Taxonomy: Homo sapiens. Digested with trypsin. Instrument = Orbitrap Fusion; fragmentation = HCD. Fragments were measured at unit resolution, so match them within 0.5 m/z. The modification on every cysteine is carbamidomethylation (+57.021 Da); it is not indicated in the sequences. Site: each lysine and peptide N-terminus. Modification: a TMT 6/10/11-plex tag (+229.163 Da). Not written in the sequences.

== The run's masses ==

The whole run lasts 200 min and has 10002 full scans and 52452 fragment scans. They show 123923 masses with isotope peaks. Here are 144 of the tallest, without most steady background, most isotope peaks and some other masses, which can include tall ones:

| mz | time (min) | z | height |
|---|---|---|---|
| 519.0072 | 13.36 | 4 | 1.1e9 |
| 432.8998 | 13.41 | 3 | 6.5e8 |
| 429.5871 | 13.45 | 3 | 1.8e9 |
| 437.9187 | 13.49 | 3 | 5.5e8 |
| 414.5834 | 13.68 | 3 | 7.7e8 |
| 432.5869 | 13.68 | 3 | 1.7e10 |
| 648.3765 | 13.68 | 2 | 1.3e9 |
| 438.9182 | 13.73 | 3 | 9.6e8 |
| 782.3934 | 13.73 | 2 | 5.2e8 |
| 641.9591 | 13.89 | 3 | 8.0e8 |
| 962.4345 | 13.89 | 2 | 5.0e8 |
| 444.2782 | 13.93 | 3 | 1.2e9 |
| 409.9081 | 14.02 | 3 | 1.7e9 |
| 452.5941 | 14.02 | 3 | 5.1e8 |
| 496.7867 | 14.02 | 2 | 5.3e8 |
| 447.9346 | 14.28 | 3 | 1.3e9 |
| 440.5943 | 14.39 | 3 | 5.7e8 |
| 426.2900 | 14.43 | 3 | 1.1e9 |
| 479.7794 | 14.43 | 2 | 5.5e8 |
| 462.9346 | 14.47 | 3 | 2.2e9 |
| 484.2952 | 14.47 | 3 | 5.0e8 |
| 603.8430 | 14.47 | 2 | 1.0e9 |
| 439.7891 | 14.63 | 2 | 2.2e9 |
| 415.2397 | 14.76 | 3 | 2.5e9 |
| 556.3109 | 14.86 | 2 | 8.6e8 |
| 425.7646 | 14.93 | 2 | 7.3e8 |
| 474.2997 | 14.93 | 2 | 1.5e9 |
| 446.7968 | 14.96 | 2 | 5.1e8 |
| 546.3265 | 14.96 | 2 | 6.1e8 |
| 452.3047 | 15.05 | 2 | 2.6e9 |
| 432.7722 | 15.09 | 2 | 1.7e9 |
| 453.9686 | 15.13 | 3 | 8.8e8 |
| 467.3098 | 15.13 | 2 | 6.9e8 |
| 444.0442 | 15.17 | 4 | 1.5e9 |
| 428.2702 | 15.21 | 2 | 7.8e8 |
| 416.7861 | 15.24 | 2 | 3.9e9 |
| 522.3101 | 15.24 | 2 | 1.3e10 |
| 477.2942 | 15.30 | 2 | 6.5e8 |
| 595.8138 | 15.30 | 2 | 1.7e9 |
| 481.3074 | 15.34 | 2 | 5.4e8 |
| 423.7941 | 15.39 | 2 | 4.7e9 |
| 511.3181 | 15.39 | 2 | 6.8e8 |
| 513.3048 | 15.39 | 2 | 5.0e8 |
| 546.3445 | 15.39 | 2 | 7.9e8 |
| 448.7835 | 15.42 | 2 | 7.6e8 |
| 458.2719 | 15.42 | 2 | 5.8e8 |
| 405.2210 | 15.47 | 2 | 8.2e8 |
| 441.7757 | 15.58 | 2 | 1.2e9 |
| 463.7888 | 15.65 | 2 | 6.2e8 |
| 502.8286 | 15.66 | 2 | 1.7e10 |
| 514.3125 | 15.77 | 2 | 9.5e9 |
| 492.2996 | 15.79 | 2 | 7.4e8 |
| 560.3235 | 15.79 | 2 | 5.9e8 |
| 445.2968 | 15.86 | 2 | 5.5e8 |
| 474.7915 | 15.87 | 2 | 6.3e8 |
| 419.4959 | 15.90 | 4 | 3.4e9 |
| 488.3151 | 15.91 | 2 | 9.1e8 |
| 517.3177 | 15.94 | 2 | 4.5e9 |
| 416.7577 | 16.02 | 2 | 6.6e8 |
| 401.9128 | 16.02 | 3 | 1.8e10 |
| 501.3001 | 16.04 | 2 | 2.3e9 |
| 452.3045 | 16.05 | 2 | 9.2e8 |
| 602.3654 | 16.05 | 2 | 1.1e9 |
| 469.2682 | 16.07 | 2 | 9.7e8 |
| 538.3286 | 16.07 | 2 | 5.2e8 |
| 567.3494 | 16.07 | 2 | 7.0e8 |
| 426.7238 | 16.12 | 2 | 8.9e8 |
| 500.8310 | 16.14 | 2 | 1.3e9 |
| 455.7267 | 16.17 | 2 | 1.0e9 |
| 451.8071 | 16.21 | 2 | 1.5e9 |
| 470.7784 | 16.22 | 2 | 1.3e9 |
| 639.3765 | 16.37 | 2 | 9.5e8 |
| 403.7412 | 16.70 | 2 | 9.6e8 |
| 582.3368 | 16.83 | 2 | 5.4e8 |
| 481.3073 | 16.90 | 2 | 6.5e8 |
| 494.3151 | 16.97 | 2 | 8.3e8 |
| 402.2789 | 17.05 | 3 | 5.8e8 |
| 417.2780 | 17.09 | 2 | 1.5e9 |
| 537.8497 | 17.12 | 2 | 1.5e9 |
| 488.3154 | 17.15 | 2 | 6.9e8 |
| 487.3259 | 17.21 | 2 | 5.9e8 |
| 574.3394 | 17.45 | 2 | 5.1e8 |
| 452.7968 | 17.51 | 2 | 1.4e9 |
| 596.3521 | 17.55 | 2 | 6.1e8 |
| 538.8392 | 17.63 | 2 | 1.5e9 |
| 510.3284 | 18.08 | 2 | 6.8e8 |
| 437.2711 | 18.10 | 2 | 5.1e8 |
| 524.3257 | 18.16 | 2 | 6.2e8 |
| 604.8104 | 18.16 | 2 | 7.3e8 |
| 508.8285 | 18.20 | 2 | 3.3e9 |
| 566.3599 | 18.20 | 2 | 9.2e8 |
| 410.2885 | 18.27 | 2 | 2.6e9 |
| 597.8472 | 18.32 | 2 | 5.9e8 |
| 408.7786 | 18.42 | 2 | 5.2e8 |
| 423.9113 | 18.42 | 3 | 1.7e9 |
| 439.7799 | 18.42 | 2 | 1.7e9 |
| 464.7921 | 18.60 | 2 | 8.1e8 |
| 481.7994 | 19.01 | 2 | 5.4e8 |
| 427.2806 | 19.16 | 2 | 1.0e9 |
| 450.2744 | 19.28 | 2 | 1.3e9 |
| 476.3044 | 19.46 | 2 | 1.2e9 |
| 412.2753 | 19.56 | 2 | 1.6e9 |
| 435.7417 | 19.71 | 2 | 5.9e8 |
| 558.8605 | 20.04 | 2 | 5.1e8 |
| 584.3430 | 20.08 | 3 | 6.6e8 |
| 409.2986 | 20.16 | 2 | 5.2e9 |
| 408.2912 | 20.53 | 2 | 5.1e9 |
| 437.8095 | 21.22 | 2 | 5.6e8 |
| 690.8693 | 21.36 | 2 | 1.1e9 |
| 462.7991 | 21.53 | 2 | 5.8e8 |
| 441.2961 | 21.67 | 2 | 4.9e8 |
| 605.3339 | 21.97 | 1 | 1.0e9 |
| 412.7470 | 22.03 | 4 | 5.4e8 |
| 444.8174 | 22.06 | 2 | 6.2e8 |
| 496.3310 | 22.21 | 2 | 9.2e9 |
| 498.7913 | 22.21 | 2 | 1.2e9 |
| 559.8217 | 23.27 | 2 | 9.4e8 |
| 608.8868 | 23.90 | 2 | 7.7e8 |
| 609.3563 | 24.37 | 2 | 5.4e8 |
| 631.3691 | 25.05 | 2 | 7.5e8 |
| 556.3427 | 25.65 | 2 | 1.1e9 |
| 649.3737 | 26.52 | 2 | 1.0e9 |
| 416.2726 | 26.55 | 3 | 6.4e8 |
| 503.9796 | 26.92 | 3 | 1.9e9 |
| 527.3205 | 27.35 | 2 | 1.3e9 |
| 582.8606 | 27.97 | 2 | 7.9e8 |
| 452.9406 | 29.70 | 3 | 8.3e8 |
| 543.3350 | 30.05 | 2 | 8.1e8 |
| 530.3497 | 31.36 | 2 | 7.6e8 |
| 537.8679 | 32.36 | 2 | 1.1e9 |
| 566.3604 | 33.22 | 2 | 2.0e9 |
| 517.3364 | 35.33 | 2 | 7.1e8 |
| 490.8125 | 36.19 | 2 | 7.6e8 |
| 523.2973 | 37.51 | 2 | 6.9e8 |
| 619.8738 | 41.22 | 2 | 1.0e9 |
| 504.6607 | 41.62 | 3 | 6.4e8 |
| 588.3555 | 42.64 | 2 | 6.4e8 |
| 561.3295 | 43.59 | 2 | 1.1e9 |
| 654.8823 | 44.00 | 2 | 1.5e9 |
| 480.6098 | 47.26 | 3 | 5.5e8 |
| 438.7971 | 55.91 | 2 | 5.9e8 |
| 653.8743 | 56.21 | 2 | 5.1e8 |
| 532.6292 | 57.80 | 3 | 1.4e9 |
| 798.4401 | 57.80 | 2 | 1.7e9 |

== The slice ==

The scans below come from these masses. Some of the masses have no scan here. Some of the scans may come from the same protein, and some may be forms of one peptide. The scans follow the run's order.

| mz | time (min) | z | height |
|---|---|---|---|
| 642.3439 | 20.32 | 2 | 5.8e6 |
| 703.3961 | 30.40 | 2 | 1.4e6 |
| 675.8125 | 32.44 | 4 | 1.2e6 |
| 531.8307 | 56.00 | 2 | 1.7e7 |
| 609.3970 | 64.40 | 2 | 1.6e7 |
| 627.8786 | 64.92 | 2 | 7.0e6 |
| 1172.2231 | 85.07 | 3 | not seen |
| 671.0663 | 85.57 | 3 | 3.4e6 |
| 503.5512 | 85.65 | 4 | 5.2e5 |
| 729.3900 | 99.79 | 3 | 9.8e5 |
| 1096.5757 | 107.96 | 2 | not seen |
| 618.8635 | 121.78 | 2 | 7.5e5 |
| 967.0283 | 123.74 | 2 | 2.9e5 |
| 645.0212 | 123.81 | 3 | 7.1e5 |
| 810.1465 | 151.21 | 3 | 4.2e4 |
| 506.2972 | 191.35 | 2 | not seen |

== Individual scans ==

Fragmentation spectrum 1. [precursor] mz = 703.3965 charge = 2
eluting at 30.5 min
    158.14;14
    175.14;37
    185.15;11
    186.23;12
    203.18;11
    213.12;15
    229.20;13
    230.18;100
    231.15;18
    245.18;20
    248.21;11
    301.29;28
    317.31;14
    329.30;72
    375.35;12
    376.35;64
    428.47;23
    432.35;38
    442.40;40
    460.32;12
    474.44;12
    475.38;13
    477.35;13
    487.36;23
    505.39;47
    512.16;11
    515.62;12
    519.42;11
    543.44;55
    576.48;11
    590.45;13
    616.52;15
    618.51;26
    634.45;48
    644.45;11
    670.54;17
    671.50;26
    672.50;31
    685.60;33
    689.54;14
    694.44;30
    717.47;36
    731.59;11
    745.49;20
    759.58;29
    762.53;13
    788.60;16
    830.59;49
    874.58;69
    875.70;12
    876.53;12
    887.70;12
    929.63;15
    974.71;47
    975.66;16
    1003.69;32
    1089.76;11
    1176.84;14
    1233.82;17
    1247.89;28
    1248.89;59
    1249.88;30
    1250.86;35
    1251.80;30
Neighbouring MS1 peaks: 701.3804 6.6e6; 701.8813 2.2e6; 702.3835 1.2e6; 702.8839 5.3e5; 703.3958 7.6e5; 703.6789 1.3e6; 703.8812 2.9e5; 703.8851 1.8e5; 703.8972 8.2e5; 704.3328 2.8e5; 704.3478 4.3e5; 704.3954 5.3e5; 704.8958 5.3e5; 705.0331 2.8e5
Ion assignments: [(175.14, "y1"), (245.18, "y2-NH3"), (317.31, "b1"), (432.35, "b2"), (460.32, "y4-NH3"), (477.35, "y4"), (519.42, "b3"), (576.48, "y5"), (590.45, "a4"), (618.51, "b4"), (671.50, "y6-H2O"), (672.50, "y6-NH3"), (689.54, "y6"), (694.44, "p-H2O++"), (717.47, "b5"), (788.60, "y7"), (830.59, "b6"), (887.70, "y8"), (929.63, "b7"), (974.71, "y9"), (975.66, "y9 isotope"), (1089.76, "y10")]
Interpretation: SDSVVLVSQSR (confidence 99%)
Source protein: Bromodomain and WD repeat-containing protein 1 (BRWD1, Q9NSI6)

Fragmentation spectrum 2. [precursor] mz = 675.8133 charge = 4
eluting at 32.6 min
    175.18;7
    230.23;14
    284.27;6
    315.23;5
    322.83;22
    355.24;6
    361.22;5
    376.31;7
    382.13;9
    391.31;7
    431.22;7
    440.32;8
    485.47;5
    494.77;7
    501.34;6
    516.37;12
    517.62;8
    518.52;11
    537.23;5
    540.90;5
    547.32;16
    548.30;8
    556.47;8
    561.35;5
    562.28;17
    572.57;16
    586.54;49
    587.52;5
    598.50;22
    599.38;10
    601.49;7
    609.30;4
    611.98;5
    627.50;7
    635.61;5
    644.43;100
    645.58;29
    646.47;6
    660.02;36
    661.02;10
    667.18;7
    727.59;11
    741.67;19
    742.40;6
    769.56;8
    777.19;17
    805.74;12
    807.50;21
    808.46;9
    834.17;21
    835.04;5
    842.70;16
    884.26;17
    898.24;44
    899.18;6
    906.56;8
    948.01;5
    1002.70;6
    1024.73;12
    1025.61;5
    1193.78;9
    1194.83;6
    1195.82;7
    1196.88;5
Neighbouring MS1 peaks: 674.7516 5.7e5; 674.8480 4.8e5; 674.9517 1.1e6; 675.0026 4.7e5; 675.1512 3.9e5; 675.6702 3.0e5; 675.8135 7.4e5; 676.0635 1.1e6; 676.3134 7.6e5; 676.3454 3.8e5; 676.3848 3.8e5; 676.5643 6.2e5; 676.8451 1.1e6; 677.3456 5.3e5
Ion assignments: [(175.18, "y1"), (322.83, "y6++"), (361.22, "y3"), (547.32, "y5"), (586.54, "b7++"), (598.50, "b3-H2O"), (599.38, "b3-H2O isotope"), (644.43, "y6"), (645.58, "y6 isotope"), (660.02, "b8++"), (727.59, "b4-H2O"), (741.67, "b9++"), (777.19, "b10++"), (805.74, "b11++"), (807.50, "y7"), (808.46, "y7 isotope"), (834.17, "y15++ or b12++"), (898.24, "b13++"), (906.56, "y8")]
Interpretation: TREEECHFYAGGQVYPGEAS[Formyl]R (confidence 85%)
Source protein: Peroxiredoxin-4 (PRDX4, Q13162)

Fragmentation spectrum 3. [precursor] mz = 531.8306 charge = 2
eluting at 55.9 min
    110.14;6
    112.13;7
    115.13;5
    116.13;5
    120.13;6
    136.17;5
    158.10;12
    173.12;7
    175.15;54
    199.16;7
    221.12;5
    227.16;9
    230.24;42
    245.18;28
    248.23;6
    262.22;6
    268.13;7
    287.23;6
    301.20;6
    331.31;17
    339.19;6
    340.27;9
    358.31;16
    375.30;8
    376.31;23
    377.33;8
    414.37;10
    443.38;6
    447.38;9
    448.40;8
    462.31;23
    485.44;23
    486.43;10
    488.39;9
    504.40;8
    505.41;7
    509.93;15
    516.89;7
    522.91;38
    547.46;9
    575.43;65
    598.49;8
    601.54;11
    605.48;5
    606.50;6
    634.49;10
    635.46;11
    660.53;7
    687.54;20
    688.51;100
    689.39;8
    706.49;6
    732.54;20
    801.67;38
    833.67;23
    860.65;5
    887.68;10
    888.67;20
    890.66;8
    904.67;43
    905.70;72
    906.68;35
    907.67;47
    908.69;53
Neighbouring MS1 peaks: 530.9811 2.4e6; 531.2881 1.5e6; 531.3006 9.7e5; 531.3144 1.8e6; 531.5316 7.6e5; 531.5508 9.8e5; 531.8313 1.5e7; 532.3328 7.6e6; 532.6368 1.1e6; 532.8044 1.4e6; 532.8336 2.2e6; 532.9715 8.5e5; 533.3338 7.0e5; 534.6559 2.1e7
Ion assignments: [(158.10, "y1-NH3"), (175.15, "y1"), (245.18, "y2-NH3"), (262.22, "y2"), (301.20, "y5++"), (331.31, "b1"), (358.31, "y3-NH3"), (375.30, "y3"), (462.31, "b2"), (488.39, "y4"), (522.91, "p-H2O++"), (547.46, "a3"), (575.43, "b3"), (601.54, "y5"), (660.53, "a4"), (688.51, "b4"), (689.39, "b4 isotope"), (732.54, "y6"), (801.67, "b5"), (860.65, "a6"), (888.67, "b6")]
Interpretation: TMLLLSR (confidence 99%)
Source protein: Double-stranded RNA-specific adenosine deaminase (ADAR, P55265)

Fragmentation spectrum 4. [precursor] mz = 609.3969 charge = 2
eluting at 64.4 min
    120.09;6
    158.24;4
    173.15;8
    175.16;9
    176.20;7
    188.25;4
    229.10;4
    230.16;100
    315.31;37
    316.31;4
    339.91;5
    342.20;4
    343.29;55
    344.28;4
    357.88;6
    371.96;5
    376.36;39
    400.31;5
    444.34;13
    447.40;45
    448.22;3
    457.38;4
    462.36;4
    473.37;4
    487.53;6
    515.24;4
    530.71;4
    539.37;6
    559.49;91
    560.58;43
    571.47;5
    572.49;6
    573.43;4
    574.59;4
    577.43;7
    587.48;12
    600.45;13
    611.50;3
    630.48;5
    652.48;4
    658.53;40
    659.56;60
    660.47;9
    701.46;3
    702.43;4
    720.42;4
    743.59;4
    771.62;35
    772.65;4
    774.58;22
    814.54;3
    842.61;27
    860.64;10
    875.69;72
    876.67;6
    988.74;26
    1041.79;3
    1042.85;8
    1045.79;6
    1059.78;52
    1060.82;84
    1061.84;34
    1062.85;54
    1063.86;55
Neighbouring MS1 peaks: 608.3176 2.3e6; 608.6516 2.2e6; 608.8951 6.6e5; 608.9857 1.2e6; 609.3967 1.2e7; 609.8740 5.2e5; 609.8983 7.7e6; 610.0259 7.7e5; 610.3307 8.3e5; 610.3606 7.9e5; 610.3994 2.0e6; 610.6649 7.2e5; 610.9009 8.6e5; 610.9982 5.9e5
Ion assignments: [(315.31, "a1"), (343.29, "b1"), (376.36, "y1"), (444.34, "b2"), (447.40, "y2"), (448.22, "y2 isotope"), (559.49, "b3"), (600.45, "p-H2O++"), (630.48, "a4"), (658.53, "b4"), (659.56, "y4"), (660.47, "y4 isotope"), (743.59, "a5"), (771.62, "b5"), (772.65, "b5 isotope"), (774.58, "y5"), (842.61, "b6"), (875.69, "y6"), (876.67, "y6 isotope")]
Interpretation: ITDVLAK (confidence 99%)
Source protein: Protein CMSS1 (CMSS1, Q9BQ75)

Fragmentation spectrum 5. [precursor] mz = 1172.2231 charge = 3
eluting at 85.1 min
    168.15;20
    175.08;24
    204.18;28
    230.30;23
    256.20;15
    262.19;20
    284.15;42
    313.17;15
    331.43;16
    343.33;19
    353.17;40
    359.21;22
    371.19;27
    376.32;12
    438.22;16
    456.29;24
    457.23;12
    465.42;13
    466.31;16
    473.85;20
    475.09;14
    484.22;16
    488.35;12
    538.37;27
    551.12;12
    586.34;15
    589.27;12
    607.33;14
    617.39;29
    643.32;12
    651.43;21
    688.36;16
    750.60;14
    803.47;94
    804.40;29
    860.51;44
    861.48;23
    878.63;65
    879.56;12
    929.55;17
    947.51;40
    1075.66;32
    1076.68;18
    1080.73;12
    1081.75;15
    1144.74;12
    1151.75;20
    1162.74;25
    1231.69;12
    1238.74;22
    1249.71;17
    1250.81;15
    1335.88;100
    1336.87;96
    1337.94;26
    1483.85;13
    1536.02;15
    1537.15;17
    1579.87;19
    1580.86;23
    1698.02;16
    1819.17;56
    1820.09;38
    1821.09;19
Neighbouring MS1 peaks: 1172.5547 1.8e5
Ion assignments: [(175.08, "y1"), (262.19, "y2"), (331.43, "a1"), (359.21, "b1"), (488.35, "b2"), (538.37, "y4"), (589.27, "a3"), (617.39, "b3"), (651.43, "y5"), (688.36, "b4"), (750.60, "y6"), (803.47, "b5"), (804.40, "b5 isotope"), (860.51, "b6"), (861.48, "b6 isotope"), (878.63, "y7"), (879.56, "y7 isotope"), (929.55, "b7-H2O"), (947.51, "b7"), (1075.66, "b8"), (1076.68, "b8 isotope"), (1080.73, "y9"), (1144.74, "b9-H2O"), (1151.75, "y10"), (1162.74, "b9"), (1231.69, "b10-H2O"), (1238.74, "y11"), (1249.71, "b10"), (1250.81, "b10 isotope"), (1335.88, "y12"), (1336.87, "y12 isotope"), (1536.02, "y14"), (1537.15, "y14 isotope"), (1579.87, "b14-H2O"), (1580.86, "b14-NH3"), (1819.17, "y17"), (1820.09, "y17 isotope")]
Interpretation: EEEADGSQSSSSSSVPGESLPSASDQVLYLSR (confidence 99%)
Source protein: Calmin (CLMN, Q96JQ2)

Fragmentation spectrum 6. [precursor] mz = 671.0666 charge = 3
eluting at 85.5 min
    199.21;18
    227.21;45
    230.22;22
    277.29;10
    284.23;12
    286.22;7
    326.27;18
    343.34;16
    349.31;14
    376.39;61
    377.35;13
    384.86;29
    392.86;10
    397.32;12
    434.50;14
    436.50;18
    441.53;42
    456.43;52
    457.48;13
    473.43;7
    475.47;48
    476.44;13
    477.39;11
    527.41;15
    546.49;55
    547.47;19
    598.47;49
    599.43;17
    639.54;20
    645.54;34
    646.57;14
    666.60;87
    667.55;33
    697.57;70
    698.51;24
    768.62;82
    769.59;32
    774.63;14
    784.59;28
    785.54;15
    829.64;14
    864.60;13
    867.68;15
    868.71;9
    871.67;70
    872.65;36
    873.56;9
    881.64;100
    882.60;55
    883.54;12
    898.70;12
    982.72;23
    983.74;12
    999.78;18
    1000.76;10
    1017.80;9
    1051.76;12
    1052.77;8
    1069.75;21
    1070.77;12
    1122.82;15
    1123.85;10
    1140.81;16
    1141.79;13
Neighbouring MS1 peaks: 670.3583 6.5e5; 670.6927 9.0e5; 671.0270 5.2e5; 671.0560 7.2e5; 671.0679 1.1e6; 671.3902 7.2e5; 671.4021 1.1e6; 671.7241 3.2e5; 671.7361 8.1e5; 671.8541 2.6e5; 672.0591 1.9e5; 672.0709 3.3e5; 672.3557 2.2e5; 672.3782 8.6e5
Ion assignments: [(376.39, "y1"), (377.35, "y1 isotope"), (436.50, "y6++"), (475.47, "y2"), (476.44, "y2 isotope"), (527.41, "b3"), (546.49, "y3"), (547.47, "y3 isotope"), (598.47, "b4"), (599.43, "b4 isotope"), (645.54, "y4"), (646.57, "y4 isotope"), (697.57, "b5"), (698.51, "b5 isotope"), (768.62, "b6"), (769.59, "b6 isotope"), (774.63, "y5"), (867.68, "b7"), (868.71, "b7 isotope"), (871.67, "y6"), (872.65, "y6 isotope"), (982.72, "b8"), (983.74, "b8 isotope"), (1051.76, "b9-H2O"), (1052.77, "b9-H2O isotope"), (1069.75, "b9"), (1070.77, "b9 isotope"), (1140.81, "b10"), (1141.79, "b10 isotope")]
Interpretation: PSLAVAVDSAPEVAVK (confidence 99%)
Source protein: Pre-mRNA-processing factor 17 (CDC40, O60508)

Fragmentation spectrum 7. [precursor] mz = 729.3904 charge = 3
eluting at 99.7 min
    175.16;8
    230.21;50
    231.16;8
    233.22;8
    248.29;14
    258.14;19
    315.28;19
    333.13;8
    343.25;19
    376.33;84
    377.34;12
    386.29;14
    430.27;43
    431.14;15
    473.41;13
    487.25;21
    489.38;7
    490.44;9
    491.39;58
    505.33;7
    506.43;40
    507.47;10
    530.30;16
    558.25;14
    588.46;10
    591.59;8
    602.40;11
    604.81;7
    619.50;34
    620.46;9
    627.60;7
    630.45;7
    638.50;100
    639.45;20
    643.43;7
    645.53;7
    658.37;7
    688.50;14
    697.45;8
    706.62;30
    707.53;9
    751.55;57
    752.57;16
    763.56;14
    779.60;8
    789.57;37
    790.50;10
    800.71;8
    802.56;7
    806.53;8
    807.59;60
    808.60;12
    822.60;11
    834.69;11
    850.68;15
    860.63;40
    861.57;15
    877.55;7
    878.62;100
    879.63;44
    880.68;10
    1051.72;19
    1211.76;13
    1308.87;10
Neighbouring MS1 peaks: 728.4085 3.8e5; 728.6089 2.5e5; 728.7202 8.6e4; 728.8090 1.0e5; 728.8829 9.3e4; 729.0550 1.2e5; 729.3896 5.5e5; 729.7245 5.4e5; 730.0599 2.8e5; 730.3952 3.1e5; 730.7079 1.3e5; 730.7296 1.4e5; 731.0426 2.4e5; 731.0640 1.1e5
Ion assignments: [(315.28, "a1"), (343.25, "b1"), (376.33, "y1"), (377.34, "y1 isotope"), (473.41, "y2-H2O"), (491.39, "y2"), (506.43, "b2"), (507.47, "b2 isotope"), (591.59, "a3"), (619.50, "b3"), (638.50, "y3"), (639.45, "y3 isotope"), (645.53, "b10-H2O++"), (688.50, "b4-H2O"), (706.62, "b4"), (707.53, "b4 isotope"), (751.55, "y4"), (752.57, "y4 isotope"), (779.60, "a5"), (789.57, "b5-H2O"), (790.50, "b5-H2O isotope"), (807.59, "b5"), (808.60, "b5 isotope"), (822.60, "y5"), (860.63, "b6-H2O"), (878.62, "b6"), (879.63, "y6"), (880.68, "y6 isotope"), (1051.72, "y8"), (1211.76, "y9"), (1308.87, "y10")]
Interpretation: LYISTAPCGDGALFDK (confidence 99%)
Source protein: Double-stranded RNA-specific adenosine deaminase (ADAR, P55265)

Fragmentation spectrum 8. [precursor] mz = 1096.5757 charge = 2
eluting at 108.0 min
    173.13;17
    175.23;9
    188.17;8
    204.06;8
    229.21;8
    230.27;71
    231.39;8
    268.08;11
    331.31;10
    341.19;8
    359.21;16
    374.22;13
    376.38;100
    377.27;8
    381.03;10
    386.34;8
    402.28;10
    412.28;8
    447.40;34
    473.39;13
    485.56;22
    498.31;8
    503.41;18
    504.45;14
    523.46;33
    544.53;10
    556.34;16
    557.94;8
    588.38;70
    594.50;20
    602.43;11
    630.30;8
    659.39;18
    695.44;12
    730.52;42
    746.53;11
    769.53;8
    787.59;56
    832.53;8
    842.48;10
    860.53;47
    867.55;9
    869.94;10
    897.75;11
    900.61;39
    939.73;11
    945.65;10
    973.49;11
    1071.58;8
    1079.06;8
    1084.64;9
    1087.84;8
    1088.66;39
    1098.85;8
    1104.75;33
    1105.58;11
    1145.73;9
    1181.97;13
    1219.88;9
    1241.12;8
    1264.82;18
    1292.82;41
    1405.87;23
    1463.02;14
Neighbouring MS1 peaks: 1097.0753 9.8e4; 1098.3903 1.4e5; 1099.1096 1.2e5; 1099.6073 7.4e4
Ion assignments: [(331.31, "a1"), (359.21, "b1"), (376.38, "y1"), (377.27, "y1 isotope"), (447.40, "y2"), (473.39, "b2"), (588.38, "b3"), (659.39, "b4"), (730.52, "y4"), (746.53, "b5"), (769.53, "y5-H2O"), (787.59, "y5"), (832.53, "a6"), (842.48, "b6-H2O"), (860.53, "b6"), (900.61, "y6"), (945.65, "a7"), (973.49, "b7"), (1071.58, "b8-NH3"), (1088.66, "b8"), (1104.75, "y8"), (1105.58, "y8 isotope"), (1145.73, "b9"), (1219.88, "y9"), (1292.82, "b10"), (1405.87, "b11")]
Interpretation: ENDASNIDGFLGPWAK (confidence 99%)
Source protein: Pre-mRNA-processing factor 17 (CDC40, O60508)

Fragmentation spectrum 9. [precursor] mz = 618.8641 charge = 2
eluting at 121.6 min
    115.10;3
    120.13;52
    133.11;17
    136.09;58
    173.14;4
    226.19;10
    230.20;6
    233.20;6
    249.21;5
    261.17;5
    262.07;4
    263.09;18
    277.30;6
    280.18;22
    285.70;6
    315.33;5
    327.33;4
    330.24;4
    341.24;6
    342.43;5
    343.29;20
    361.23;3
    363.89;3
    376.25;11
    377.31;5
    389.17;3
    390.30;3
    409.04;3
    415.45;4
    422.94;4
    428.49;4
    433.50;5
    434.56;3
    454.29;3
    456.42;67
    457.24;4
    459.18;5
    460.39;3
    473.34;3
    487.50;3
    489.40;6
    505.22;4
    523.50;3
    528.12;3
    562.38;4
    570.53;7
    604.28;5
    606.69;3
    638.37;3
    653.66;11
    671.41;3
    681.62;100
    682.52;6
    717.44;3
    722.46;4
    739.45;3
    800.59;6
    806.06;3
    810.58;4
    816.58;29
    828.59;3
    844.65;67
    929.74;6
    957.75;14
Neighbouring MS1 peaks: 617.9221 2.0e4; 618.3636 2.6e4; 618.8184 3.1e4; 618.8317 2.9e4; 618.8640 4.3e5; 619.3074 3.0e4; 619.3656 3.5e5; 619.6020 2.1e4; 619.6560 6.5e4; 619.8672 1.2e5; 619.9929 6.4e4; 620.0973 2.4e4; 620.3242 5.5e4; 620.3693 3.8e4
Ion assignments: [(115.10, "y1-H2O"), (120.13, "Imm-F"), (133.11, "y1"), (136.09, "Imm-Y"), (263.09, "y2-NH3"), (280.18, "y2"), (315.33, "a1"), (343.29, "b1"), (376.25, "y3-NH3"), (428.49, "a2"), (456.42, "b2"), (457.24, "b2 isotope"), (681.62, "b4"), (682.52, "b4 isotope"), (816.58, "a5"), (844.65, "b5"), (957.75, "b6")]
Interpretation: ILPQYIFN (confidence 99%)
Source protein: Eukaryotic translation initiation factor 5B (EIF5B, O60841)

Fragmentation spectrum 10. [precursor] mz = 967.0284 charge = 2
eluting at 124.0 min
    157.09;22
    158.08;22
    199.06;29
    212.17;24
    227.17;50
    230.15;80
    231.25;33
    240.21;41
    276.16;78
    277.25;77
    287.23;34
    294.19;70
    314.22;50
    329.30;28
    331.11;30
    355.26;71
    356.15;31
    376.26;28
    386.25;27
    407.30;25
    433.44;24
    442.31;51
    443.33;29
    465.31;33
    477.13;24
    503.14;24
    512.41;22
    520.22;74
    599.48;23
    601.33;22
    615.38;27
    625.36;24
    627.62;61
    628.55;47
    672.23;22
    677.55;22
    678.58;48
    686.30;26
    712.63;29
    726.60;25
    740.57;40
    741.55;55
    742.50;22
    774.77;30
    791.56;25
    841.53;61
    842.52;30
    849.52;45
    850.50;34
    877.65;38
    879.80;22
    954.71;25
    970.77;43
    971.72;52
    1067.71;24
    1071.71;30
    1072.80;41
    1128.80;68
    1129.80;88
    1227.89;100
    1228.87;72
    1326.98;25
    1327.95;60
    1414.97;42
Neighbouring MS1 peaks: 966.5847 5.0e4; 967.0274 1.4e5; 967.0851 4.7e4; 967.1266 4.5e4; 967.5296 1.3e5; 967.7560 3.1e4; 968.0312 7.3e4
Ion assignments: [(276.16, "y2-H2O"), (294.19, "y2"), (329.30, "b1"), (442.31, "b2"), (520.22, "y4"), (599.48, "a4"), (627.62, "b4"), (712.63, "a5"), (740.57, "b5"), (841.53, "b6"), (842.52, "b6 isotope"), (970.77, "b7"), (1071.71, "b8"), (1128.80, "b9"), (1227.89, "b10"), (1228.87, "b10 isotope"), (1326.98, "b11")]
Interpretation: VLGQLTETGVVSPEQF (confidence 99%)
Source protein: Glucosamine 6-phosphate N-acetyltransferase (GNPNAT1, Q96EK6)

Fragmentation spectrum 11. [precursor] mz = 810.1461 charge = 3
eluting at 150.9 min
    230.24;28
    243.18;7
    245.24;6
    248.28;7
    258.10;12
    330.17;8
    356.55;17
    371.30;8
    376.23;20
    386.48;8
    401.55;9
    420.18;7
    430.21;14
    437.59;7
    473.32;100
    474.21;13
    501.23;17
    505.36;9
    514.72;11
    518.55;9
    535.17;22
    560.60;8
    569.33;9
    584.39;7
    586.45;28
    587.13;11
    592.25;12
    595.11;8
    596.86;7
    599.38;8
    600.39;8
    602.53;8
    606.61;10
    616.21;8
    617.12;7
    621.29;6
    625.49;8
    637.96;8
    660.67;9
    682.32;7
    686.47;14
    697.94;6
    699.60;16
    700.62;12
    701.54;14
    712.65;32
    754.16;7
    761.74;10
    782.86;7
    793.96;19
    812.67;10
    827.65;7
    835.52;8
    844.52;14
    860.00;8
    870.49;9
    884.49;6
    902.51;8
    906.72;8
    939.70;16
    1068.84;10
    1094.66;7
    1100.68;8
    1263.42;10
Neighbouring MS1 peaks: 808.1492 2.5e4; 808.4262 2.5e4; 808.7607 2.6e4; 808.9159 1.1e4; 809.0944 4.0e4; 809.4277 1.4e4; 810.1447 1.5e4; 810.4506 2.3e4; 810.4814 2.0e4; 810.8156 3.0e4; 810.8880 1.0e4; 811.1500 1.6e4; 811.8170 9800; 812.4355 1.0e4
Ion assignments: [(376.23, "y1"), (473.32, "y2"), (474.21, "y2 isotope"), (535.17, "b8++"), (586.45, "y3"), (599.38, "b4"), (699.60, "y4"), (712.65, "b5"), (827.65, "y5"), (906.72, "y13-H2O++"), (939.70, "b7"), (1068.84, "b8"), (1100.68, "y7-H2O")]
Interpretation: AAQVLVQELEQYQLLPK (confidence 99%)
Source protein: Bromodomain and WD repeat-containing protein 1 (BRWD1, Q9NSI6)

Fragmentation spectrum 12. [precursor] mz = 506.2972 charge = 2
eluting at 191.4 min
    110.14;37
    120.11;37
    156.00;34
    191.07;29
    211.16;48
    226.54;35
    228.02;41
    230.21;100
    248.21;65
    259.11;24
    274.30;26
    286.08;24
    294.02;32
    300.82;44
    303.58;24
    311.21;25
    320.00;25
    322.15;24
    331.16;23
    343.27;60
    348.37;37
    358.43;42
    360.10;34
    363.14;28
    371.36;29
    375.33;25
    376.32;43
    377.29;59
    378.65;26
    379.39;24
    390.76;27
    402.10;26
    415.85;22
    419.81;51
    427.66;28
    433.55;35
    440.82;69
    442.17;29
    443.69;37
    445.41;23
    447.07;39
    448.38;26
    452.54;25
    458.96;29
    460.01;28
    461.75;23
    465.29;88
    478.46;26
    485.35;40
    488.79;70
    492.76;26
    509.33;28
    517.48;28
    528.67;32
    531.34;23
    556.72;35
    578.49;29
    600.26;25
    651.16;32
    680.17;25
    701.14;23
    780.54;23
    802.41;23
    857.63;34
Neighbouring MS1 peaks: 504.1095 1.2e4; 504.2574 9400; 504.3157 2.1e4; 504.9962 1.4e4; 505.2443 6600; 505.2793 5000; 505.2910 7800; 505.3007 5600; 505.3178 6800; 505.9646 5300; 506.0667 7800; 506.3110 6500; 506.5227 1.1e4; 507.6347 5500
Ion assignments: no assignments
Interpretation: no peptide assigned

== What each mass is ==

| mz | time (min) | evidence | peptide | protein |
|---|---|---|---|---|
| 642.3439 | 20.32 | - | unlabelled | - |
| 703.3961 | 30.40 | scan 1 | SDSVVLVSQSR | BRWD1 |
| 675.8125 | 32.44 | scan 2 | TREEECHFYAGGQVYPGEAS[Formyl]R | PRDX4 |
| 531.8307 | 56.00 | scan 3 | TMLLLSR | ADAR |
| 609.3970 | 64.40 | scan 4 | ITDVLAK | CMSS1 |
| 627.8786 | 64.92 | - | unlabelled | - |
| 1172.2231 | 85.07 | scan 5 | EEEADGSQSSSSSSVPGESLPSASDQVLYLSR | CLMN |
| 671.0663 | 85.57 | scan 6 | PSLAVAVDSAPEVAVK | CDC40 |
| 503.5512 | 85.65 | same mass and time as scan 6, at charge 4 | PSLAVAVDSAPEVAVK | CDC40 |
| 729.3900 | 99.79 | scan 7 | LYISTAPCGDGALFDK | ADAR |
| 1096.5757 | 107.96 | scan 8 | ENDASNIDGFLGPWAK | CDC40 |
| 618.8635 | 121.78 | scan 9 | ILPQYIFN | EIF5B |
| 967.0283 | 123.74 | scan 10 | VLGQLTETGVVSPEQF | GNPNAT1 |
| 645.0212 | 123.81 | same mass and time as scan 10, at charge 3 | VLGQLTETGVVSPEQF | GNPNAT1 |
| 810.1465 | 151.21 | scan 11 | AAQVLVQELEQYQLLPK | BRWD1 |
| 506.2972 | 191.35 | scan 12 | unlabelled | - |

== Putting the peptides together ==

- Scans 1 and 11: 2 peptides of Bromodomain and WD repeat-containing protein 1 (BRWD1, Q9NSI6). These scans cover residues 34-50 and 784-794 of its 2320 residues.
- Scans 3 and 7: 2 peptides of Double-stranded RNA-specific adenosine deaminase (ADAR, P55265). These scans cover residues 818-824 and 959-974 of its 1226 residues.
- Scans 6 and 8: 2 peptides of Pre-mRNA-processing factor 17 (CDC40, O60508). These scans cover residues 48-63 and 183-198 of its 579 residues.